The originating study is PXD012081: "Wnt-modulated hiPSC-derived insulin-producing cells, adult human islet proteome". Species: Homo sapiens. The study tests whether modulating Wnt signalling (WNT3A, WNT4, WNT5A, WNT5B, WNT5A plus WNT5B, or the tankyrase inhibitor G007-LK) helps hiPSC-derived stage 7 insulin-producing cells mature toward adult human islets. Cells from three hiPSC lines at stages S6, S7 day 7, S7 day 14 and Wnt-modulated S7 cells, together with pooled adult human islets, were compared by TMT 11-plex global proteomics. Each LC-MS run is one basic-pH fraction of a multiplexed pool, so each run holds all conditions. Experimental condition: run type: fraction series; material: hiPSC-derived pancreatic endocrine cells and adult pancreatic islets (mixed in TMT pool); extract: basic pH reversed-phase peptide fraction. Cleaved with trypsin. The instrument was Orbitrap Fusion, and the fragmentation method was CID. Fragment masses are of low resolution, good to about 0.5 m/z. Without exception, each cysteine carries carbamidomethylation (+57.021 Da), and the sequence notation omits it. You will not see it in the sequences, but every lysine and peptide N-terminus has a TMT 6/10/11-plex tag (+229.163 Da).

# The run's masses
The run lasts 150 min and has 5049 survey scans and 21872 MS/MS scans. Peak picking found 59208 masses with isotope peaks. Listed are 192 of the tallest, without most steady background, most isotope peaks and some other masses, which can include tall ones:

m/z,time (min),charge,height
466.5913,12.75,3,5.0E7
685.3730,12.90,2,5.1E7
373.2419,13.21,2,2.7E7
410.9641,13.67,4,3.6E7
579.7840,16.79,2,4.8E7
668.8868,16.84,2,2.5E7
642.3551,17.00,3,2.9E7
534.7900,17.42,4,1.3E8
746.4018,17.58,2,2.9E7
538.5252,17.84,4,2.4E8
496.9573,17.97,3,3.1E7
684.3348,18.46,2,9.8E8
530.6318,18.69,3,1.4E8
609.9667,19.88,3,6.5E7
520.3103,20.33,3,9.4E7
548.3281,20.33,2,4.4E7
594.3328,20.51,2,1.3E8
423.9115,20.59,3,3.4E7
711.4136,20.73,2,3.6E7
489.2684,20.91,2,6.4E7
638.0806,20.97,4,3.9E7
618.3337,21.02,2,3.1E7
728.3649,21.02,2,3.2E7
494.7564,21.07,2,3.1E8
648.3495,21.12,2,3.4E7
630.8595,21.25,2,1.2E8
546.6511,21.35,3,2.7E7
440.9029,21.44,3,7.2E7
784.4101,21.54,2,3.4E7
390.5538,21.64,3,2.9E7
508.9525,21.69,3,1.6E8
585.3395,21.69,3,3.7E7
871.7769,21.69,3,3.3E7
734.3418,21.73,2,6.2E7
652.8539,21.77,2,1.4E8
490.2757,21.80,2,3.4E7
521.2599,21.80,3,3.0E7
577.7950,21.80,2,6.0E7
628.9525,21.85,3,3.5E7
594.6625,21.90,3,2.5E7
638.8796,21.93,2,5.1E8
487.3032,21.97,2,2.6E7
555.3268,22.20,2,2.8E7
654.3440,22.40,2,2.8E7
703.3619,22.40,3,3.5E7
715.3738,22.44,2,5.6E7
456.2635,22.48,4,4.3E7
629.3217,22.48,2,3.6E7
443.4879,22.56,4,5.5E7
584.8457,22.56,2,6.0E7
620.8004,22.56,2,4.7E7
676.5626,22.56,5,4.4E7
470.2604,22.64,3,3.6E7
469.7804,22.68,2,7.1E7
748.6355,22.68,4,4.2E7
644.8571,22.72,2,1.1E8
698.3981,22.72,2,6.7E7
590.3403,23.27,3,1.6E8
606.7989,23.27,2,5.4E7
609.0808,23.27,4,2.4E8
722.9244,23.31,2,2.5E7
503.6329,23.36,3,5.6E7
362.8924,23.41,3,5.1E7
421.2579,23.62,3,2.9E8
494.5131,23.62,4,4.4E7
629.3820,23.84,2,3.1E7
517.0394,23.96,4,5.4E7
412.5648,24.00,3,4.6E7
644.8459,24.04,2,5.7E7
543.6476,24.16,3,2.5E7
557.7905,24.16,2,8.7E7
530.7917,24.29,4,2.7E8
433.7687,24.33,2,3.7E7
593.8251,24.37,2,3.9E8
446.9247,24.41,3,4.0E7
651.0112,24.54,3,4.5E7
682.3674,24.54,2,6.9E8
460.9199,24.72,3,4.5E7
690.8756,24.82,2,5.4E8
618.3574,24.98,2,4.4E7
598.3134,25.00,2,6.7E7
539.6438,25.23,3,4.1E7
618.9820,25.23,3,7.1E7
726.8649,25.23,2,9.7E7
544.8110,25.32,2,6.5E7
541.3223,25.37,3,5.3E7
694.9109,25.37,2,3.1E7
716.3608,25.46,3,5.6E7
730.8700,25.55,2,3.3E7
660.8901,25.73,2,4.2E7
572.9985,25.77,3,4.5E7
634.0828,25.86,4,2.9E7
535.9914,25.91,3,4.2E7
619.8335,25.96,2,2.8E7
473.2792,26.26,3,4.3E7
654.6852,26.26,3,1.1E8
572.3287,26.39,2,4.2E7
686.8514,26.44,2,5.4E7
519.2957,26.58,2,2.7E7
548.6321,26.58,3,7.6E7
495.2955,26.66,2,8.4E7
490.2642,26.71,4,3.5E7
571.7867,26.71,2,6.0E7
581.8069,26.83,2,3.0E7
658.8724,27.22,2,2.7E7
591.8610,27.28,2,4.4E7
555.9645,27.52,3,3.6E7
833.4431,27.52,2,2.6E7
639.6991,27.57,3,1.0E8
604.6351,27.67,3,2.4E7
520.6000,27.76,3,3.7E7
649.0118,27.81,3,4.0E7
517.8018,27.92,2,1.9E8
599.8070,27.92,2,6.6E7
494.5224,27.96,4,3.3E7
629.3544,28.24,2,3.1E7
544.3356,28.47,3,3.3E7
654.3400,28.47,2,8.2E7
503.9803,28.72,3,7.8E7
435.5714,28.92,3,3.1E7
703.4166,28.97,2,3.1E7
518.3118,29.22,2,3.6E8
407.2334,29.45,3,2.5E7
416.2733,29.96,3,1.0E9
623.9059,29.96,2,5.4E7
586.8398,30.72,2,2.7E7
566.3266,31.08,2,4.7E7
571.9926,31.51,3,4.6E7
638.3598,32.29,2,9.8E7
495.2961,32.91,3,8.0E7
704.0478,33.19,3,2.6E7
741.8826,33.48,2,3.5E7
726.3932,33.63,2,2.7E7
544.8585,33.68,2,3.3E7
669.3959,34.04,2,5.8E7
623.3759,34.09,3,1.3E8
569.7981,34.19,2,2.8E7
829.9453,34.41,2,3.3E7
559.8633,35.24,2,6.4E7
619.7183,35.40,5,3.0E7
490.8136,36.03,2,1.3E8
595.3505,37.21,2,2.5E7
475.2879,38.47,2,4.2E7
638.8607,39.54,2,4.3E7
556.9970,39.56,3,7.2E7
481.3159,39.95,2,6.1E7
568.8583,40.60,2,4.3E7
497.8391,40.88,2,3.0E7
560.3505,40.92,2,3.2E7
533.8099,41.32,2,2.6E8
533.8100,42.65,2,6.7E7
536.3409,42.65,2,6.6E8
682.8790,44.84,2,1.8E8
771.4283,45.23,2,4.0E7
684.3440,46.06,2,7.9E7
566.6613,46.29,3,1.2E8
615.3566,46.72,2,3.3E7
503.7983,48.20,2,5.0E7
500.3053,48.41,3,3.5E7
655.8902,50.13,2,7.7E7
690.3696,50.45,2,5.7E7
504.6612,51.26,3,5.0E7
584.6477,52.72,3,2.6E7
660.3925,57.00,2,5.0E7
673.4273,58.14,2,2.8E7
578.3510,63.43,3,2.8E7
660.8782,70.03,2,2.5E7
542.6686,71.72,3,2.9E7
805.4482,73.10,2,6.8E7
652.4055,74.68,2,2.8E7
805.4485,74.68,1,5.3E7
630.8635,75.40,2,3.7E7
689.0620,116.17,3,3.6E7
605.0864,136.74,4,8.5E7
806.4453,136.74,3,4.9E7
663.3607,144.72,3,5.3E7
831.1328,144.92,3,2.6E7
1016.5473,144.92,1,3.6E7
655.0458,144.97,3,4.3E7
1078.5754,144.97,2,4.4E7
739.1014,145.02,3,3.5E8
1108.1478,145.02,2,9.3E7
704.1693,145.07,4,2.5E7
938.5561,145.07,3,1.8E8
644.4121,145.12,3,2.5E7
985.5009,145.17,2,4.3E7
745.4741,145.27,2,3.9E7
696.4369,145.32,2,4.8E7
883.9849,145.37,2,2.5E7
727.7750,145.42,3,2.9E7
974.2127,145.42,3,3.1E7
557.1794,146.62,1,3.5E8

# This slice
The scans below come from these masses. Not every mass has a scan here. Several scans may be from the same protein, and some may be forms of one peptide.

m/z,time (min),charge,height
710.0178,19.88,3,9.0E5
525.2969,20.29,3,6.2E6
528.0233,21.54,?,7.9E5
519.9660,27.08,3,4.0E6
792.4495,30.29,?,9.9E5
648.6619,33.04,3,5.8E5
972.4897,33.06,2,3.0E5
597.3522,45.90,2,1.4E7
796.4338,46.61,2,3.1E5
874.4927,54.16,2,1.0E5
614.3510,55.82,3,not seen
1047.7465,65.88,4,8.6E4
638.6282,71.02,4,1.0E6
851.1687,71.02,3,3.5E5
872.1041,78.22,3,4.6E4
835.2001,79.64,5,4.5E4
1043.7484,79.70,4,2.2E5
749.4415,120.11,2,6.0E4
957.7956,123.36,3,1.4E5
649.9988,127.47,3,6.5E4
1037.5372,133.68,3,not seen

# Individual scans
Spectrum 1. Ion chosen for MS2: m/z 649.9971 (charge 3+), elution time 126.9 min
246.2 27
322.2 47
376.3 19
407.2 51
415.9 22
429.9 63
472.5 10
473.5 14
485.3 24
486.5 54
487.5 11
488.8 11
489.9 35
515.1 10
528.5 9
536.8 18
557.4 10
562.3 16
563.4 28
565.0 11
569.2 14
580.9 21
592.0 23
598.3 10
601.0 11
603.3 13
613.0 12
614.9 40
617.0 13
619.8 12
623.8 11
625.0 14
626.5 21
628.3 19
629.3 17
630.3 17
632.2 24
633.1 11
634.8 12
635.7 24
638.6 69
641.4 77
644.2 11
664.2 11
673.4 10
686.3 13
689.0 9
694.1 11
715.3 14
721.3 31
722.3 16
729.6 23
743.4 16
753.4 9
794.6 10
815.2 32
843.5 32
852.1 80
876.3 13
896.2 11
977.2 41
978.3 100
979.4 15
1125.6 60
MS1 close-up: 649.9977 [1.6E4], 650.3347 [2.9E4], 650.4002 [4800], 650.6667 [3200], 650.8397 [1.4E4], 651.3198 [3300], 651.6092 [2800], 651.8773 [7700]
Top candidate: ETFNHLTSWLEDAR
Chance of being right: 99%
Peak identities: 246.2 y2+, 486.5 b6++, 489.9 y4+, 536.8 b7++ or y9-H2O++, 603.3 y5+, 673.4 b9++, 721.3 b4+, 722.3 b4+ iso1, 794.6 b11++, 852.1 b12++, 876.3 y7+, 977.2 y8+

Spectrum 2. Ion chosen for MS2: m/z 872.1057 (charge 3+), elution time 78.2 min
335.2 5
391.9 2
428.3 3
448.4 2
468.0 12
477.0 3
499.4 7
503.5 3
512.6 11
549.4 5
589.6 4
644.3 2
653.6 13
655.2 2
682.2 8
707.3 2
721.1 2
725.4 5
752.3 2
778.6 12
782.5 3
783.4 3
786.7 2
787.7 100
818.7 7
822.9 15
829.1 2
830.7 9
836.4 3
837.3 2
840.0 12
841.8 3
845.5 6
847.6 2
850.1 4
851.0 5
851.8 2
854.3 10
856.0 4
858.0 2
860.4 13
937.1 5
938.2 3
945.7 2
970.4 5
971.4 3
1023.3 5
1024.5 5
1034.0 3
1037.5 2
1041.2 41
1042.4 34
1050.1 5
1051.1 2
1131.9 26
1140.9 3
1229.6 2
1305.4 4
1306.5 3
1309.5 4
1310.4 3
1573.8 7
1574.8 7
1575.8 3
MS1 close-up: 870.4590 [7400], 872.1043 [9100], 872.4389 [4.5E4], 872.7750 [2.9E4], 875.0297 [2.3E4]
Top candidate: VVAPEGTSAPGGGPGTLDDSATICR
Chance of being right: 99%
Peak identities: 335.2 y2+, 428.3 b2+, 448.4 y3+, 499.4 b3+, 549.4 y4+, 653.6 y12++, 725.4 b5+, 778.6 y16-H2O++ or y16-NH3++, 782.5 b6+, 787.7 y16++, 822.9 y17++, 830.7 b17-H2O++, 970.4 b8+, 971.4 b8+ iso1, 1041.2 b9+, 1305.4 y12+, 1306.5 y12+ iso1, 1309.5 b13+, 1310.4 b13+ iso1, 1573.8 y16+, 1574.8 y16+ iso1

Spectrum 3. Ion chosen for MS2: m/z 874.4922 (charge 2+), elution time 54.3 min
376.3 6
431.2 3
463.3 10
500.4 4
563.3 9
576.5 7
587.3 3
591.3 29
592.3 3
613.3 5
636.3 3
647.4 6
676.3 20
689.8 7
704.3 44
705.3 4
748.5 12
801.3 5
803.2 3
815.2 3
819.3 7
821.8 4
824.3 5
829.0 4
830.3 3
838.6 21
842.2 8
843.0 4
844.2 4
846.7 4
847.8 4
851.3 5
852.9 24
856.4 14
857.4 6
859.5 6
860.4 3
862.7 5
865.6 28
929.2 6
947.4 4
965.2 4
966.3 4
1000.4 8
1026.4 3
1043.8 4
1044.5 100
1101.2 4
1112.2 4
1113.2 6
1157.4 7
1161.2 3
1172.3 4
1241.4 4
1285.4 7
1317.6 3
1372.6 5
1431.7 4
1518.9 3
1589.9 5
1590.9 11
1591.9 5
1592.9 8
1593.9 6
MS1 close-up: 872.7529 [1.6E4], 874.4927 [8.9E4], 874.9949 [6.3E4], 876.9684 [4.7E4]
Top candidate: SNCIPQATALSK
Chance of being right: 99%
Peak identities: 376.3 y1+, 431.2 b2+, 463.3 y2+, 563.3 a3+, 576.5 y3+, 591.3 b3+, 592.3 b3+ iso1, 647.4 y4+, 676.3 a4+, 704.3 b4+, 705.3 b4+ iso1, 748.5 y5+, 801.3 b5+, 819.3 y6+, 865.6 parent-H2O++, 1000.4 b7+, 1026.4 y8-H2O+, 1044.5 y8+, 1285.4 b10+, 1317.6 y10+, 1372.6 b11+, 1431.7 y11+

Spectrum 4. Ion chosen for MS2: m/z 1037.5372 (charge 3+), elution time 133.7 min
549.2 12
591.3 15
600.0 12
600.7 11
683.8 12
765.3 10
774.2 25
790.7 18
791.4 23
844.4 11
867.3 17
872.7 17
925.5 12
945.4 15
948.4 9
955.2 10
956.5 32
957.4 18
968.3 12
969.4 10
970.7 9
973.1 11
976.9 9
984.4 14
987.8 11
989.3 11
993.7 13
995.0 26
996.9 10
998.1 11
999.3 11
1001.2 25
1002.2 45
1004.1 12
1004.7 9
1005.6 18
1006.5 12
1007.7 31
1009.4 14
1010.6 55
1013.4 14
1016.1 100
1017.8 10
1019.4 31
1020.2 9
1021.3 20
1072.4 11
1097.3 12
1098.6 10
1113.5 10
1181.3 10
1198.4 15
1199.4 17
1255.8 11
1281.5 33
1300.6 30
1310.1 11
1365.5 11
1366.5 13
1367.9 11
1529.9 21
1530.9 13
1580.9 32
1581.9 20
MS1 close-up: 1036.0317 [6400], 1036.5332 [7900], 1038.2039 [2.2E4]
Top candidate: YHLMPIITPAYPQQNSTYNVSVSTR with an M+1 precursor
Chance of being right: 55%
Other contenders: YHLMPIITPAYPQQN[Deamidated]STYNVSVSTR (5%); none of these (40%)
Peak identities under the best match: 549.2 y5+, 600.0 b8++, 683.8 b10++, 765.3 b11++, 774.2 b4+, 790.7 y14++, 872.7 y15++, 925.5 y8+, 956.5 y17++, 984.4 b6+, 1009.4 y9-NH3+, 1113.5 y10+, 1281.5 b20++, 1366.5 b10+, 1529.9 b11+, 1530.9 b11+ iso1, 1580.9 y14+, 1581.9 y14+ iso1

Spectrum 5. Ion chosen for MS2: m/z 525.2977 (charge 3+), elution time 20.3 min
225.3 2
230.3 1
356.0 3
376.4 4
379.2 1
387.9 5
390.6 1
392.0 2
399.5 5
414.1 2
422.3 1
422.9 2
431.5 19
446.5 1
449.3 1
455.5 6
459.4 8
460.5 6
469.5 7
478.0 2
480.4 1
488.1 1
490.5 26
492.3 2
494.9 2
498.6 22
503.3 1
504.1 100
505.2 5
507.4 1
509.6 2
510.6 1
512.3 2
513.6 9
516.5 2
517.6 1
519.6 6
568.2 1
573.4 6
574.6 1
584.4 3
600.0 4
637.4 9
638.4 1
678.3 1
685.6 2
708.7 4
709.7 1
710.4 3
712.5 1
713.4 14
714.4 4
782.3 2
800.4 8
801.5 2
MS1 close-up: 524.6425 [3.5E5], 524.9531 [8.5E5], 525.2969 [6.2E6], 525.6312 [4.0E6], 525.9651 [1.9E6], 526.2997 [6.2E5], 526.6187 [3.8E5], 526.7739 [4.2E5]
Top candidate: ALVAESHNM[Oxidation]K
Chance of being right: 99%
Peak identities: 376.4 y1+, 431.5 y5++, 469.5 b7++, 513.6 b3+, 584.4 b4+, 600.0 b9++, 637.4 y3+, 638.4 y3+ iso1, 713.4 b5+, 714.4 b5+ iso1, 800.4 b6+, 801.5 b6+ iso1

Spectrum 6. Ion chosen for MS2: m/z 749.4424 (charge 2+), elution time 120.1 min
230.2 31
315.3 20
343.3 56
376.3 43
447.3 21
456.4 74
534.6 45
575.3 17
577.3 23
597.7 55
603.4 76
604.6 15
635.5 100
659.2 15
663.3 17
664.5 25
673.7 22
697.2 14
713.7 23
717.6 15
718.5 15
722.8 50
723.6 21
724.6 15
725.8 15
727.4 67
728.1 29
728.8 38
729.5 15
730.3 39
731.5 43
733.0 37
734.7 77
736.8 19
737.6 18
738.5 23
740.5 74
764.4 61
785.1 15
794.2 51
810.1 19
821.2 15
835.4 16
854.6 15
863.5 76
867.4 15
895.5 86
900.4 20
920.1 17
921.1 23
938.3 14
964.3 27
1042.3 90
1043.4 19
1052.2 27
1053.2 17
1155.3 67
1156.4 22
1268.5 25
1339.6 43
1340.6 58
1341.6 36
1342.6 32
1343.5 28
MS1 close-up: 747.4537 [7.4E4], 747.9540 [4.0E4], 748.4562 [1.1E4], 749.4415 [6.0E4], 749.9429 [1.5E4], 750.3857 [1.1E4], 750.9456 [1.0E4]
Top candidate: LLFMETSAK
Chance of being right: 50%
Other contenders: LIFMETSAK (50%)
These differ only by I and L, which have the same mass.
Peak identities under the best match: 315.3 a1+, 343.3 b1+, 376.3 y1+, 447.3 y2+, 456.4 b2+, 534.6 y3+, 575.3 a3+, 603.4 b3+, 635.5 y4+, 734.7 b4+, 740.5 parent-H2O++, 764.4 y5+, 863.5 b5+, 895.5 y6+, 1042.3 y7+, 1043.4 y7+ iso1

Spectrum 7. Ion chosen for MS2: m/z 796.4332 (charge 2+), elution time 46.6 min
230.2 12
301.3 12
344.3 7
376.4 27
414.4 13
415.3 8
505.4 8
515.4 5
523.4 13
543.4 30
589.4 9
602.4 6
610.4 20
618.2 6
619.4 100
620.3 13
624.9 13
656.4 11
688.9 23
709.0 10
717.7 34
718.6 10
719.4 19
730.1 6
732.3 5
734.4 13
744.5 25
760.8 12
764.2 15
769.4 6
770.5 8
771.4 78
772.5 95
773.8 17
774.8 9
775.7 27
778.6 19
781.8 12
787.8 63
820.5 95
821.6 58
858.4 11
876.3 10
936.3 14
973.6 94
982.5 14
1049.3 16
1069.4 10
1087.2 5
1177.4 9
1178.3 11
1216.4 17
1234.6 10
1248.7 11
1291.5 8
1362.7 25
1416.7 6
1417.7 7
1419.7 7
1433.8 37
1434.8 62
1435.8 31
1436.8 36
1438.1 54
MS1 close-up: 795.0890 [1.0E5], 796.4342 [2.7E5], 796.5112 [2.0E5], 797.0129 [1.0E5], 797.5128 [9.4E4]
Top candidate: unassigned

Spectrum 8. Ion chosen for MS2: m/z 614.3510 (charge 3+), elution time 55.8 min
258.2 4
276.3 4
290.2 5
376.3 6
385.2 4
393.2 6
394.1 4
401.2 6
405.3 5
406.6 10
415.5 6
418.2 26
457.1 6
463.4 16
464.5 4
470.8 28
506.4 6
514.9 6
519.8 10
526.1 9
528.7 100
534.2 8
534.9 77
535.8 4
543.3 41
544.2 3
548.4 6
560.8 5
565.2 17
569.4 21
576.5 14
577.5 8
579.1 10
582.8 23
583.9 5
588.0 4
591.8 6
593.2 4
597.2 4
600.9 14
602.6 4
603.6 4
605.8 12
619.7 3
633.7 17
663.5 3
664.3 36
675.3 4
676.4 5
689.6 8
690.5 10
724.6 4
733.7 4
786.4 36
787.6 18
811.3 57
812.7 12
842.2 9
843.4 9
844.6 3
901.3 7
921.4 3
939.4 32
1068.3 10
Top candidate: ICATHQDPLLSK
Chance of being right: 99%
Peak identities: 376.3 y1+, 463.4 y2+, 464.5 y2+ iso1, 470.8 b6++, 528.7 b7++, 576.5 y3+, 633.7 b9++, 675.3 b4+, 689.6 y4+, 733.7 b11++, 786.4 y5+, 812.7 b5+

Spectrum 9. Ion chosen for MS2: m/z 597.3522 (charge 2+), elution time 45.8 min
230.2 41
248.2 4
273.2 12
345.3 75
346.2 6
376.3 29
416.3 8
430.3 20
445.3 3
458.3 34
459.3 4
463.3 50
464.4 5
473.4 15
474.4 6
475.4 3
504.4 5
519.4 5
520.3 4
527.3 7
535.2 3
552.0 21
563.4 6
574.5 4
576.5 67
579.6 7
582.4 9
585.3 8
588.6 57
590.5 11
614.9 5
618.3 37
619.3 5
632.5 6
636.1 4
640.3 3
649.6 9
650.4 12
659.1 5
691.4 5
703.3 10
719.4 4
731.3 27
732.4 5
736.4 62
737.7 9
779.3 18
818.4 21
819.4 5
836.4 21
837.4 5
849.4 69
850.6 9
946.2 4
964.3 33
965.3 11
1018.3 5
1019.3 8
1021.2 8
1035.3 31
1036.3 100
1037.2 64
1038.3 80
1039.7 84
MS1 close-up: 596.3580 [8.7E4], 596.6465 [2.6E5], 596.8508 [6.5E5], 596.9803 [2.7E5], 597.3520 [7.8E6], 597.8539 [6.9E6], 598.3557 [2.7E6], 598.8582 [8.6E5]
Top candidate: EGMALSK
Chance of being right: 85%
Other contenders: none of these (15%)
Peak identities: 376.3 y1+, 416.3 b2+, 445.3 y2-H2O+, 463.3 y2+, 464.4 y2+ iso1, 519.4 a3+, 576.5 y3+, 588.6 parent-H2O++, 618.3 b4+, 619.3 b4+ iso1, 703.3 a5+, 731.3 b5+, 732.4 b5+ iso1, 818.4 b6+, 819.4 b6+ iso1

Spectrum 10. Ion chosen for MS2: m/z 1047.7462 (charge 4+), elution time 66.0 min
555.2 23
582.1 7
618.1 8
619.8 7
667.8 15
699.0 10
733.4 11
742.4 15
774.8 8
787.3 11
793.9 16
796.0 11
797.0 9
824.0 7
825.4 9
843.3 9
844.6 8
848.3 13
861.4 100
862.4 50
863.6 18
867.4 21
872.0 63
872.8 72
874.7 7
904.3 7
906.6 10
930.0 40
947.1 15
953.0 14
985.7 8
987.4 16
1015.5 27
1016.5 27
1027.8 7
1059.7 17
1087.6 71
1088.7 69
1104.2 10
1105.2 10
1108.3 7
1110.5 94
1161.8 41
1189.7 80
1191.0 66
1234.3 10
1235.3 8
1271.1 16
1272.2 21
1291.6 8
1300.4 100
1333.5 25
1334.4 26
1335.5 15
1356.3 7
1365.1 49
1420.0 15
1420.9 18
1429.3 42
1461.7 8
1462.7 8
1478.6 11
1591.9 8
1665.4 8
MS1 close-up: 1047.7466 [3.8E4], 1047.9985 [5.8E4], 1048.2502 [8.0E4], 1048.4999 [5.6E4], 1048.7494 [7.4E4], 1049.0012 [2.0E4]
Top candidate: QGSGSSQPM[Oxidation]EVQEGYGFGSGDDPYSSAEPHVSGVKR
Chance of being right: 98%
Peak identities: 733.4 b6+, 774.8 y20+++, 796.0 b13++, 861.4 b7+, 862.4 b7+ iso1, 872.0 y14++, 874.7 y6+, 930.0 y15++, 985.7 y26+++, 1015.5 y17++, 1087.6 y19++, 1189.7 y21++, 1271.1 y22++, 1272.2 b23++, 1333.5 b11+, 1334.4 b11+ iso1, 1461.7 b12+, 1462.7 b12+ iso1

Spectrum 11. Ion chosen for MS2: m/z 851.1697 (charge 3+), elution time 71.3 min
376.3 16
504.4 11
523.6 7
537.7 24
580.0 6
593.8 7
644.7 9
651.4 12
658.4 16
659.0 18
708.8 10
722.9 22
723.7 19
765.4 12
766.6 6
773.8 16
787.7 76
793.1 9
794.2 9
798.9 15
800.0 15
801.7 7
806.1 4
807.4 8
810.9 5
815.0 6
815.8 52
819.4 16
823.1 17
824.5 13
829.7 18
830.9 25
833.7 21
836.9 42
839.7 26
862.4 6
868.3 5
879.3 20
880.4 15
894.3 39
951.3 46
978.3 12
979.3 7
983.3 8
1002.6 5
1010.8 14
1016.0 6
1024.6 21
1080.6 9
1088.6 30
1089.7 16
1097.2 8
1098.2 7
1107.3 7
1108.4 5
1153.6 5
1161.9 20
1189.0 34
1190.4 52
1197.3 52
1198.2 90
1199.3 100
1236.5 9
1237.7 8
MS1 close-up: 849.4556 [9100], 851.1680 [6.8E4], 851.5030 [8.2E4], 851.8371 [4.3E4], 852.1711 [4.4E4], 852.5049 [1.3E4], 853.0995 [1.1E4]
Top candidate: KKELEEEVNNFQK
Chance of being right: 99%
Peak identities: 376.3 y1+, 504.4 y2+, 537.7 b3++, 651.4 y3+, 658.4 b5++, 722.9 b6++, 765.4 y4+, 766.6 y4+ iso1, 787.7 b7++, 836.9 b8++, 862.4 y5-NH3+, 879.3 y5+, 894.3 b9++, 951.3 b10++, 983.3 y12++, 1024.6 b11++, 1088.6 b12++, 1236.5 y8+

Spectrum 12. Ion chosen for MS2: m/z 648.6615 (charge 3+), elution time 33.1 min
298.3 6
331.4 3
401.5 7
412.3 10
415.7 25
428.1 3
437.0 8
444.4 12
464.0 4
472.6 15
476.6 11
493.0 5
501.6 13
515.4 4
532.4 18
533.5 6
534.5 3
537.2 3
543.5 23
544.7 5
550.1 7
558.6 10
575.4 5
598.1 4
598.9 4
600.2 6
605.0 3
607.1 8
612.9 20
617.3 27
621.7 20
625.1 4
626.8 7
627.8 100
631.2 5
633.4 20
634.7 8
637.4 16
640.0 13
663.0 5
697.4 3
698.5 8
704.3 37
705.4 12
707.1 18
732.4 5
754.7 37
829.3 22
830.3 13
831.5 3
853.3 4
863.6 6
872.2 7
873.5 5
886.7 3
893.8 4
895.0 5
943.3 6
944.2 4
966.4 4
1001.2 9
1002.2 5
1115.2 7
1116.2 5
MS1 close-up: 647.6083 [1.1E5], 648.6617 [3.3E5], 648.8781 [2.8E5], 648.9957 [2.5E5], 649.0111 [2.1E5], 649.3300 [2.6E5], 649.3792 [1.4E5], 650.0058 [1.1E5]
Top candidate: SSGNEPAENPVTPM[Oxidation]LR
Chance of being right: 85%
Other contenders: SSGNEPAENPVTP[Oxidation]MLR (15%)
Positional isomers that this scan does not fully resolve.
Peak identities under the best match: 472.6 y8++, 501.6 b8++, 532.4 y4+, 533.5 y4+ iso1, 558.6 b9++, 575.4 b4+, 607.1 b10++, 633.4 y5+, 704.3 b5+, 705.4 b5+ iso1, 707.1 b12++, 732.4 y6+, 829.3 y7+, 830.3 y7+ iso1

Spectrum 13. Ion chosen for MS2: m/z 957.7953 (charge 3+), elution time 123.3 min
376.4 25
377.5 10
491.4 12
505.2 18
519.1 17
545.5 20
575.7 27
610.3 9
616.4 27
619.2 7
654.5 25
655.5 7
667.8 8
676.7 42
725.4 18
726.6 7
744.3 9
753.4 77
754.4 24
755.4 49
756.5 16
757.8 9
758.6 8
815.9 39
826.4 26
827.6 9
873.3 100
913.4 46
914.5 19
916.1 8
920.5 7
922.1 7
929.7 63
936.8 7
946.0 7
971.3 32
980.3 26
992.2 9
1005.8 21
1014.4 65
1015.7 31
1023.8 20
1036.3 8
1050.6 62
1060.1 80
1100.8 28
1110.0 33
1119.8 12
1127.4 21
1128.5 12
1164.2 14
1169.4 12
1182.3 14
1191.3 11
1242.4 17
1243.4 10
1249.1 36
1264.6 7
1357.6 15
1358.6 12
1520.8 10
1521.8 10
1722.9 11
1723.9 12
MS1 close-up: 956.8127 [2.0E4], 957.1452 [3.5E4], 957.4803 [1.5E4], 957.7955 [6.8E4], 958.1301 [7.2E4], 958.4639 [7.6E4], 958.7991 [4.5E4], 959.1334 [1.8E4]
Top candidate: DAEAHPWLSDYDDLTSATYDK
Chance of being right: 99%
Peak identities: 376.4 y1+, 491.4 y2+, 519.1 b7++, 545.5 b3+, 575.7 b8++, 616.4 b4+, 619.2 b9++, 654.5 y3+, 655.5 y3+ iso1, 676.7 b10++, 725.4 a5+, 753.4 b5+, 754.4 b5+ iso1, 755.4 y4+, 756.5 y4+ iso1, 757.8 b11++, 826.4 y5+, 827.6 y5+ iso1, 873.3 b13++, 913.4 y6+, 914.5 y6+ iso1, 920.5 b14-H2O++, 929.7 b14++, 971.3 b15-H2O++, 980.3 b15++, 1014.4 y7+, 1023.8 b16++, 1036.3 b7+, 1060.1 y16++, 1100.8 b18-H2O++, 1127.4 y8+, 1164.2 y18++, 1182.3 b19-H2O++, 1191.3 b19++, 1242.4 y9+, 1243.4 y9+ iso1, 1249.1 b20++, 1264.6 y20++, 1357.6 y10+, 1358.6 y10+ iso1, 1520.8 y11+, 1521.8 y11+ iso1, 1722.9 y13+, 1723.9 y13+ iso1

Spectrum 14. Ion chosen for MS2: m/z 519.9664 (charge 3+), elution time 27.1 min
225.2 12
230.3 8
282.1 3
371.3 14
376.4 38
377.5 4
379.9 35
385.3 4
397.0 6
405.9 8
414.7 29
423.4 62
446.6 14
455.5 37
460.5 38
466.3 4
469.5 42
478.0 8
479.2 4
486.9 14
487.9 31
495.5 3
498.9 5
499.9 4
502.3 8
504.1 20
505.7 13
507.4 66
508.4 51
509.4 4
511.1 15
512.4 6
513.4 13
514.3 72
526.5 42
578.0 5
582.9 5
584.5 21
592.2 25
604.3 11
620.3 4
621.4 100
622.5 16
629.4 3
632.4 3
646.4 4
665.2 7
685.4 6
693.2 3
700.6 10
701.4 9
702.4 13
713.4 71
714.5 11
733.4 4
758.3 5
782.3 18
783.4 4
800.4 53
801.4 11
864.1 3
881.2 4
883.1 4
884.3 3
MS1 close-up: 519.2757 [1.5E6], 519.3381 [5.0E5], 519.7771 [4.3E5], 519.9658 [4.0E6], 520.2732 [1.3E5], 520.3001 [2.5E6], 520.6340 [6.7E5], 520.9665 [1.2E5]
Relative to scan 5, the neutral mass is about 15.99 Da lighter. Recurring here: scan 5's b3+, b4+, b5+, b6+, b7++ and y1+. Shifted by that mass, divided by the ion's charge: scan 5's b9++ to 592.2, y3+ to 621.4, y5++ to 423.4.
Top candidate: ALVAESHNMK
Chance of being right: 99%
Peak identities: 376.4 y1+, 377.5 y1+ iso1, 379.9 y4++, 423.4 y5++, 460.5 b7-H2O++, 469.5 b7++, 487.9 y6++, 507.4 y2+, 513.4 b3+, 514.3 parent-H2O+++, 526.5 b8++, 584.5 b4+, 592.2 b9++, 604.3 y3-NH3+, 621.4 y3+, 622.5 y3+ iso1, 629.4 y9++, 713.4 b5+, 714.5 b5+ iso1, 800.4 b6+, 801.4 b6+ iso1

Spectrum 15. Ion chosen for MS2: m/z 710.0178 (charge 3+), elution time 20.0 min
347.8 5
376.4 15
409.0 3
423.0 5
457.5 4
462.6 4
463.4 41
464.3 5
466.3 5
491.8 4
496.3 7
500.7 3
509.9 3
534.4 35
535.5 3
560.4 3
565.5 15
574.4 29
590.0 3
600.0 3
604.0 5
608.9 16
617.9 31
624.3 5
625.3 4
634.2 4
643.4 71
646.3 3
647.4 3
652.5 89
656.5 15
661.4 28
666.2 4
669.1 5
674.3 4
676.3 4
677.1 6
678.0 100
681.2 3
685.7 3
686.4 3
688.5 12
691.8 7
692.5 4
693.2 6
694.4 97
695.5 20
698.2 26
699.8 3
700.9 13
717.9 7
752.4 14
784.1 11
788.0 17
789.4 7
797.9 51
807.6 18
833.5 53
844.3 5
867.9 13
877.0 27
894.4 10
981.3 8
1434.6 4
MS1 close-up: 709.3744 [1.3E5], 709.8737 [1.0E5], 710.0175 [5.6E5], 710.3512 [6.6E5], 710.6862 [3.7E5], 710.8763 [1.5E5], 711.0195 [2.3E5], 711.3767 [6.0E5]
Top candidate: EHQGYSSESSICASK
Chance of being right: 99%
Peak identities: 347.8 y4++, 376.4 y1+, 463.4 y2+, 464.3 y2+ iso1, 466.3 b6++, 496.3 b2+, 500.7 b7-H2O++, 509.9 b7++, 534.4 y3+, 535.5 y3+ iso1, 565.5 b8-H2O++, 574.4 b8++, 608.9 b9-H2O++, 617.9 b9++, 624.3 b3+, 652.5 b10-H2O++, 661.4 b10++, 694.4 y4+, 695.5 y4+ iso1, 717.9 b11++, 797.9 b12++, 807.6 y5+, 833.5 b13++, 867.9 b14-H2O++, 894.4 y6+, 1434.6 b11+

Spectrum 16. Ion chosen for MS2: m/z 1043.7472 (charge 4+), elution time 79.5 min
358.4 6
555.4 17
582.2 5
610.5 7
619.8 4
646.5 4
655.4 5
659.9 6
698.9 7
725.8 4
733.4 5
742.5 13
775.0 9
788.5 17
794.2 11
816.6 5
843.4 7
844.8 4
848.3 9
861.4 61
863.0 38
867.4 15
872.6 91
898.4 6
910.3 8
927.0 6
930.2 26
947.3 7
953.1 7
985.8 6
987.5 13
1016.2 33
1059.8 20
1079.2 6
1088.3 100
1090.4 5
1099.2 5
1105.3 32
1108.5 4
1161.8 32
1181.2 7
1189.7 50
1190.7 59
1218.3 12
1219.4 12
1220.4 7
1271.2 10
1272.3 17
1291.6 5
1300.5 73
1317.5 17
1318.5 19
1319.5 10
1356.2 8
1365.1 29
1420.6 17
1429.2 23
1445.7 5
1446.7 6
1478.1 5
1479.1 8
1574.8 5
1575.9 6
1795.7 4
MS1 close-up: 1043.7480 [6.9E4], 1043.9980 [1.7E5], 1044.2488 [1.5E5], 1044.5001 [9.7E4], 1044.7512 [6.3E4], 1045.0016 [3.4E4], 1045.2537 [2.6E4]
Relative to scan 10, the neutral mass is about 16.00 Da lighter. The peaks in common include scan 10's b6+, b7+, y21++ and y22++. Shifted by that mass: scan 10's b11+ to 1317.5, b12+ to 1445.7.
Top candidate: QGSGSSQPMEVQEGYGFGSGDDPYSSAEPHVSGVKR
Chance of being right: 90%
Peak identities: 733.4 b6+, 843.4 b7-H2O+, 861.4 b7+, 987.5 y16++, 1090.4 y8-H2O+, 1108.5 y8+, 1189.7 y21++, 1218.3 b10+, 1271.2 y22++, 1272.3 y35+++, 1291.6 y10-NH3+, 1300.5 b11-NH3+, 1317.5 b11+, 1445.7 b12+, 1574.8 b13+, 1575.9 b13+ iso1

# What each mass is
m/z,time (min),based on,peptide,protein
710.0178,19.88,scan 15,EHQGYSSESSICASK,RLF
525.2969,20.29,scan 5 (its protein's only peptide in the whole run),ALVAESHNM[Oxidation]K,RTF1 (rests on one peptide)
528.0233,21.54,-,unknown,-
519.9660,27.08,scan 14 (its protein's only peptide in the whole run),ALVAESHNMK,RTF1 (rests on one peptide)
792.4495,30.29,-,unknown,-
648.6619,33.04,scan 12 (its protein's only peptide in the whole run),SSGNEPAENPVTPM[Oxidation]LR (site uncertain),NDUFAF7 (rests on one peptide)
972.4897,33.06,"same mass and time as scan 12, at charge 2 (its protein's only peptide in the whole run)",SSGNEPAENPVTPM[Oxidation]LR (site uncertain),NDUFAF7 (rests on one peptide)
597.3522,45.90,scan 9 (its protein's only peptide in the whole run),EGMALSK,OR6C65 (rests on one peptide)
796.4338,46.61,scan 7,unknown,-
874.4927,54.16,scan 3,SNCIPQATALSK,RLF
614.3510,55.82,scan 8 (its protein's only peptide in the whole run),ICATHQDPLLSK,CNST (rests on one peptide)
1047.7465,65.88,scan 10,QGSGSSQPM[Oxidation]EVQEGYGFGSGDDPYSSAEPHVSGVKR,TRIM28
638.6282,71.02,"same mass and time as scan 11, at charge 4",KKELEEEVNNFQK,SEPTIN11
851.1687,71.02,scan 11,KKELEEEVNNFQK,SEPTIN11
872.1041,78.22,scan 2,VVAPEGTSAPGGGPGTLDDSATICR,TRIM28
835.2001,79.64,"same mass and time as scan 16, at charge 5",QGSGSSQPMEVQEGYGFGSGDDPYSSAEPHVSGVKR,TRIM28
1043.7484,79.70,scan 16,QGSGSSQPMEVQEGYGFGSGDDPYSSAEPHVSGVKR,TRIM28
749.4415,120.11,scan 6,LLFMETSAK (I or L uncertain),RAB2B (or a close relative)
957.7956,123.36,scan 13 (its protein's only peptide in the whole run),DAEAHPWLSDYDDLTSATYDK,PEX5 (rests on one peptide)
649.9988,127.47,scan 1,ETFNHLTSWLEDAR,RAB2B
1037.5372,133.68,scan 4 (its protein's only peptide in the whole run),YHLMPIITPAYPQQNSTYNVSVSTR with an M+1 precursor (uncertain),"PAPOLA, if the peptide is right (rests on one peptide)"

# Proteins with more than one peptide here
- Scans 1 and 6: 2 peptides of Ras-related protein Rab-2B (RAB2B, Q8WUD1). These scans cover residues 92-105 and 143-151 of its 216 residues. 1 of the peptides could also come from a close relative.
- Scans 2, 10 and 16: 2 peptides of Transcription intermediary factor 1-beta (TRIM28, Q13263). These scans cover residues 435-470 and 605-629 of its 835 residues.
- Scans 3 and 15: 2 peptides of Zinc finger protein Rlf (RLF, Q13129). These scans cover residues 225-236 and 1038-1052 of its 1914 residues.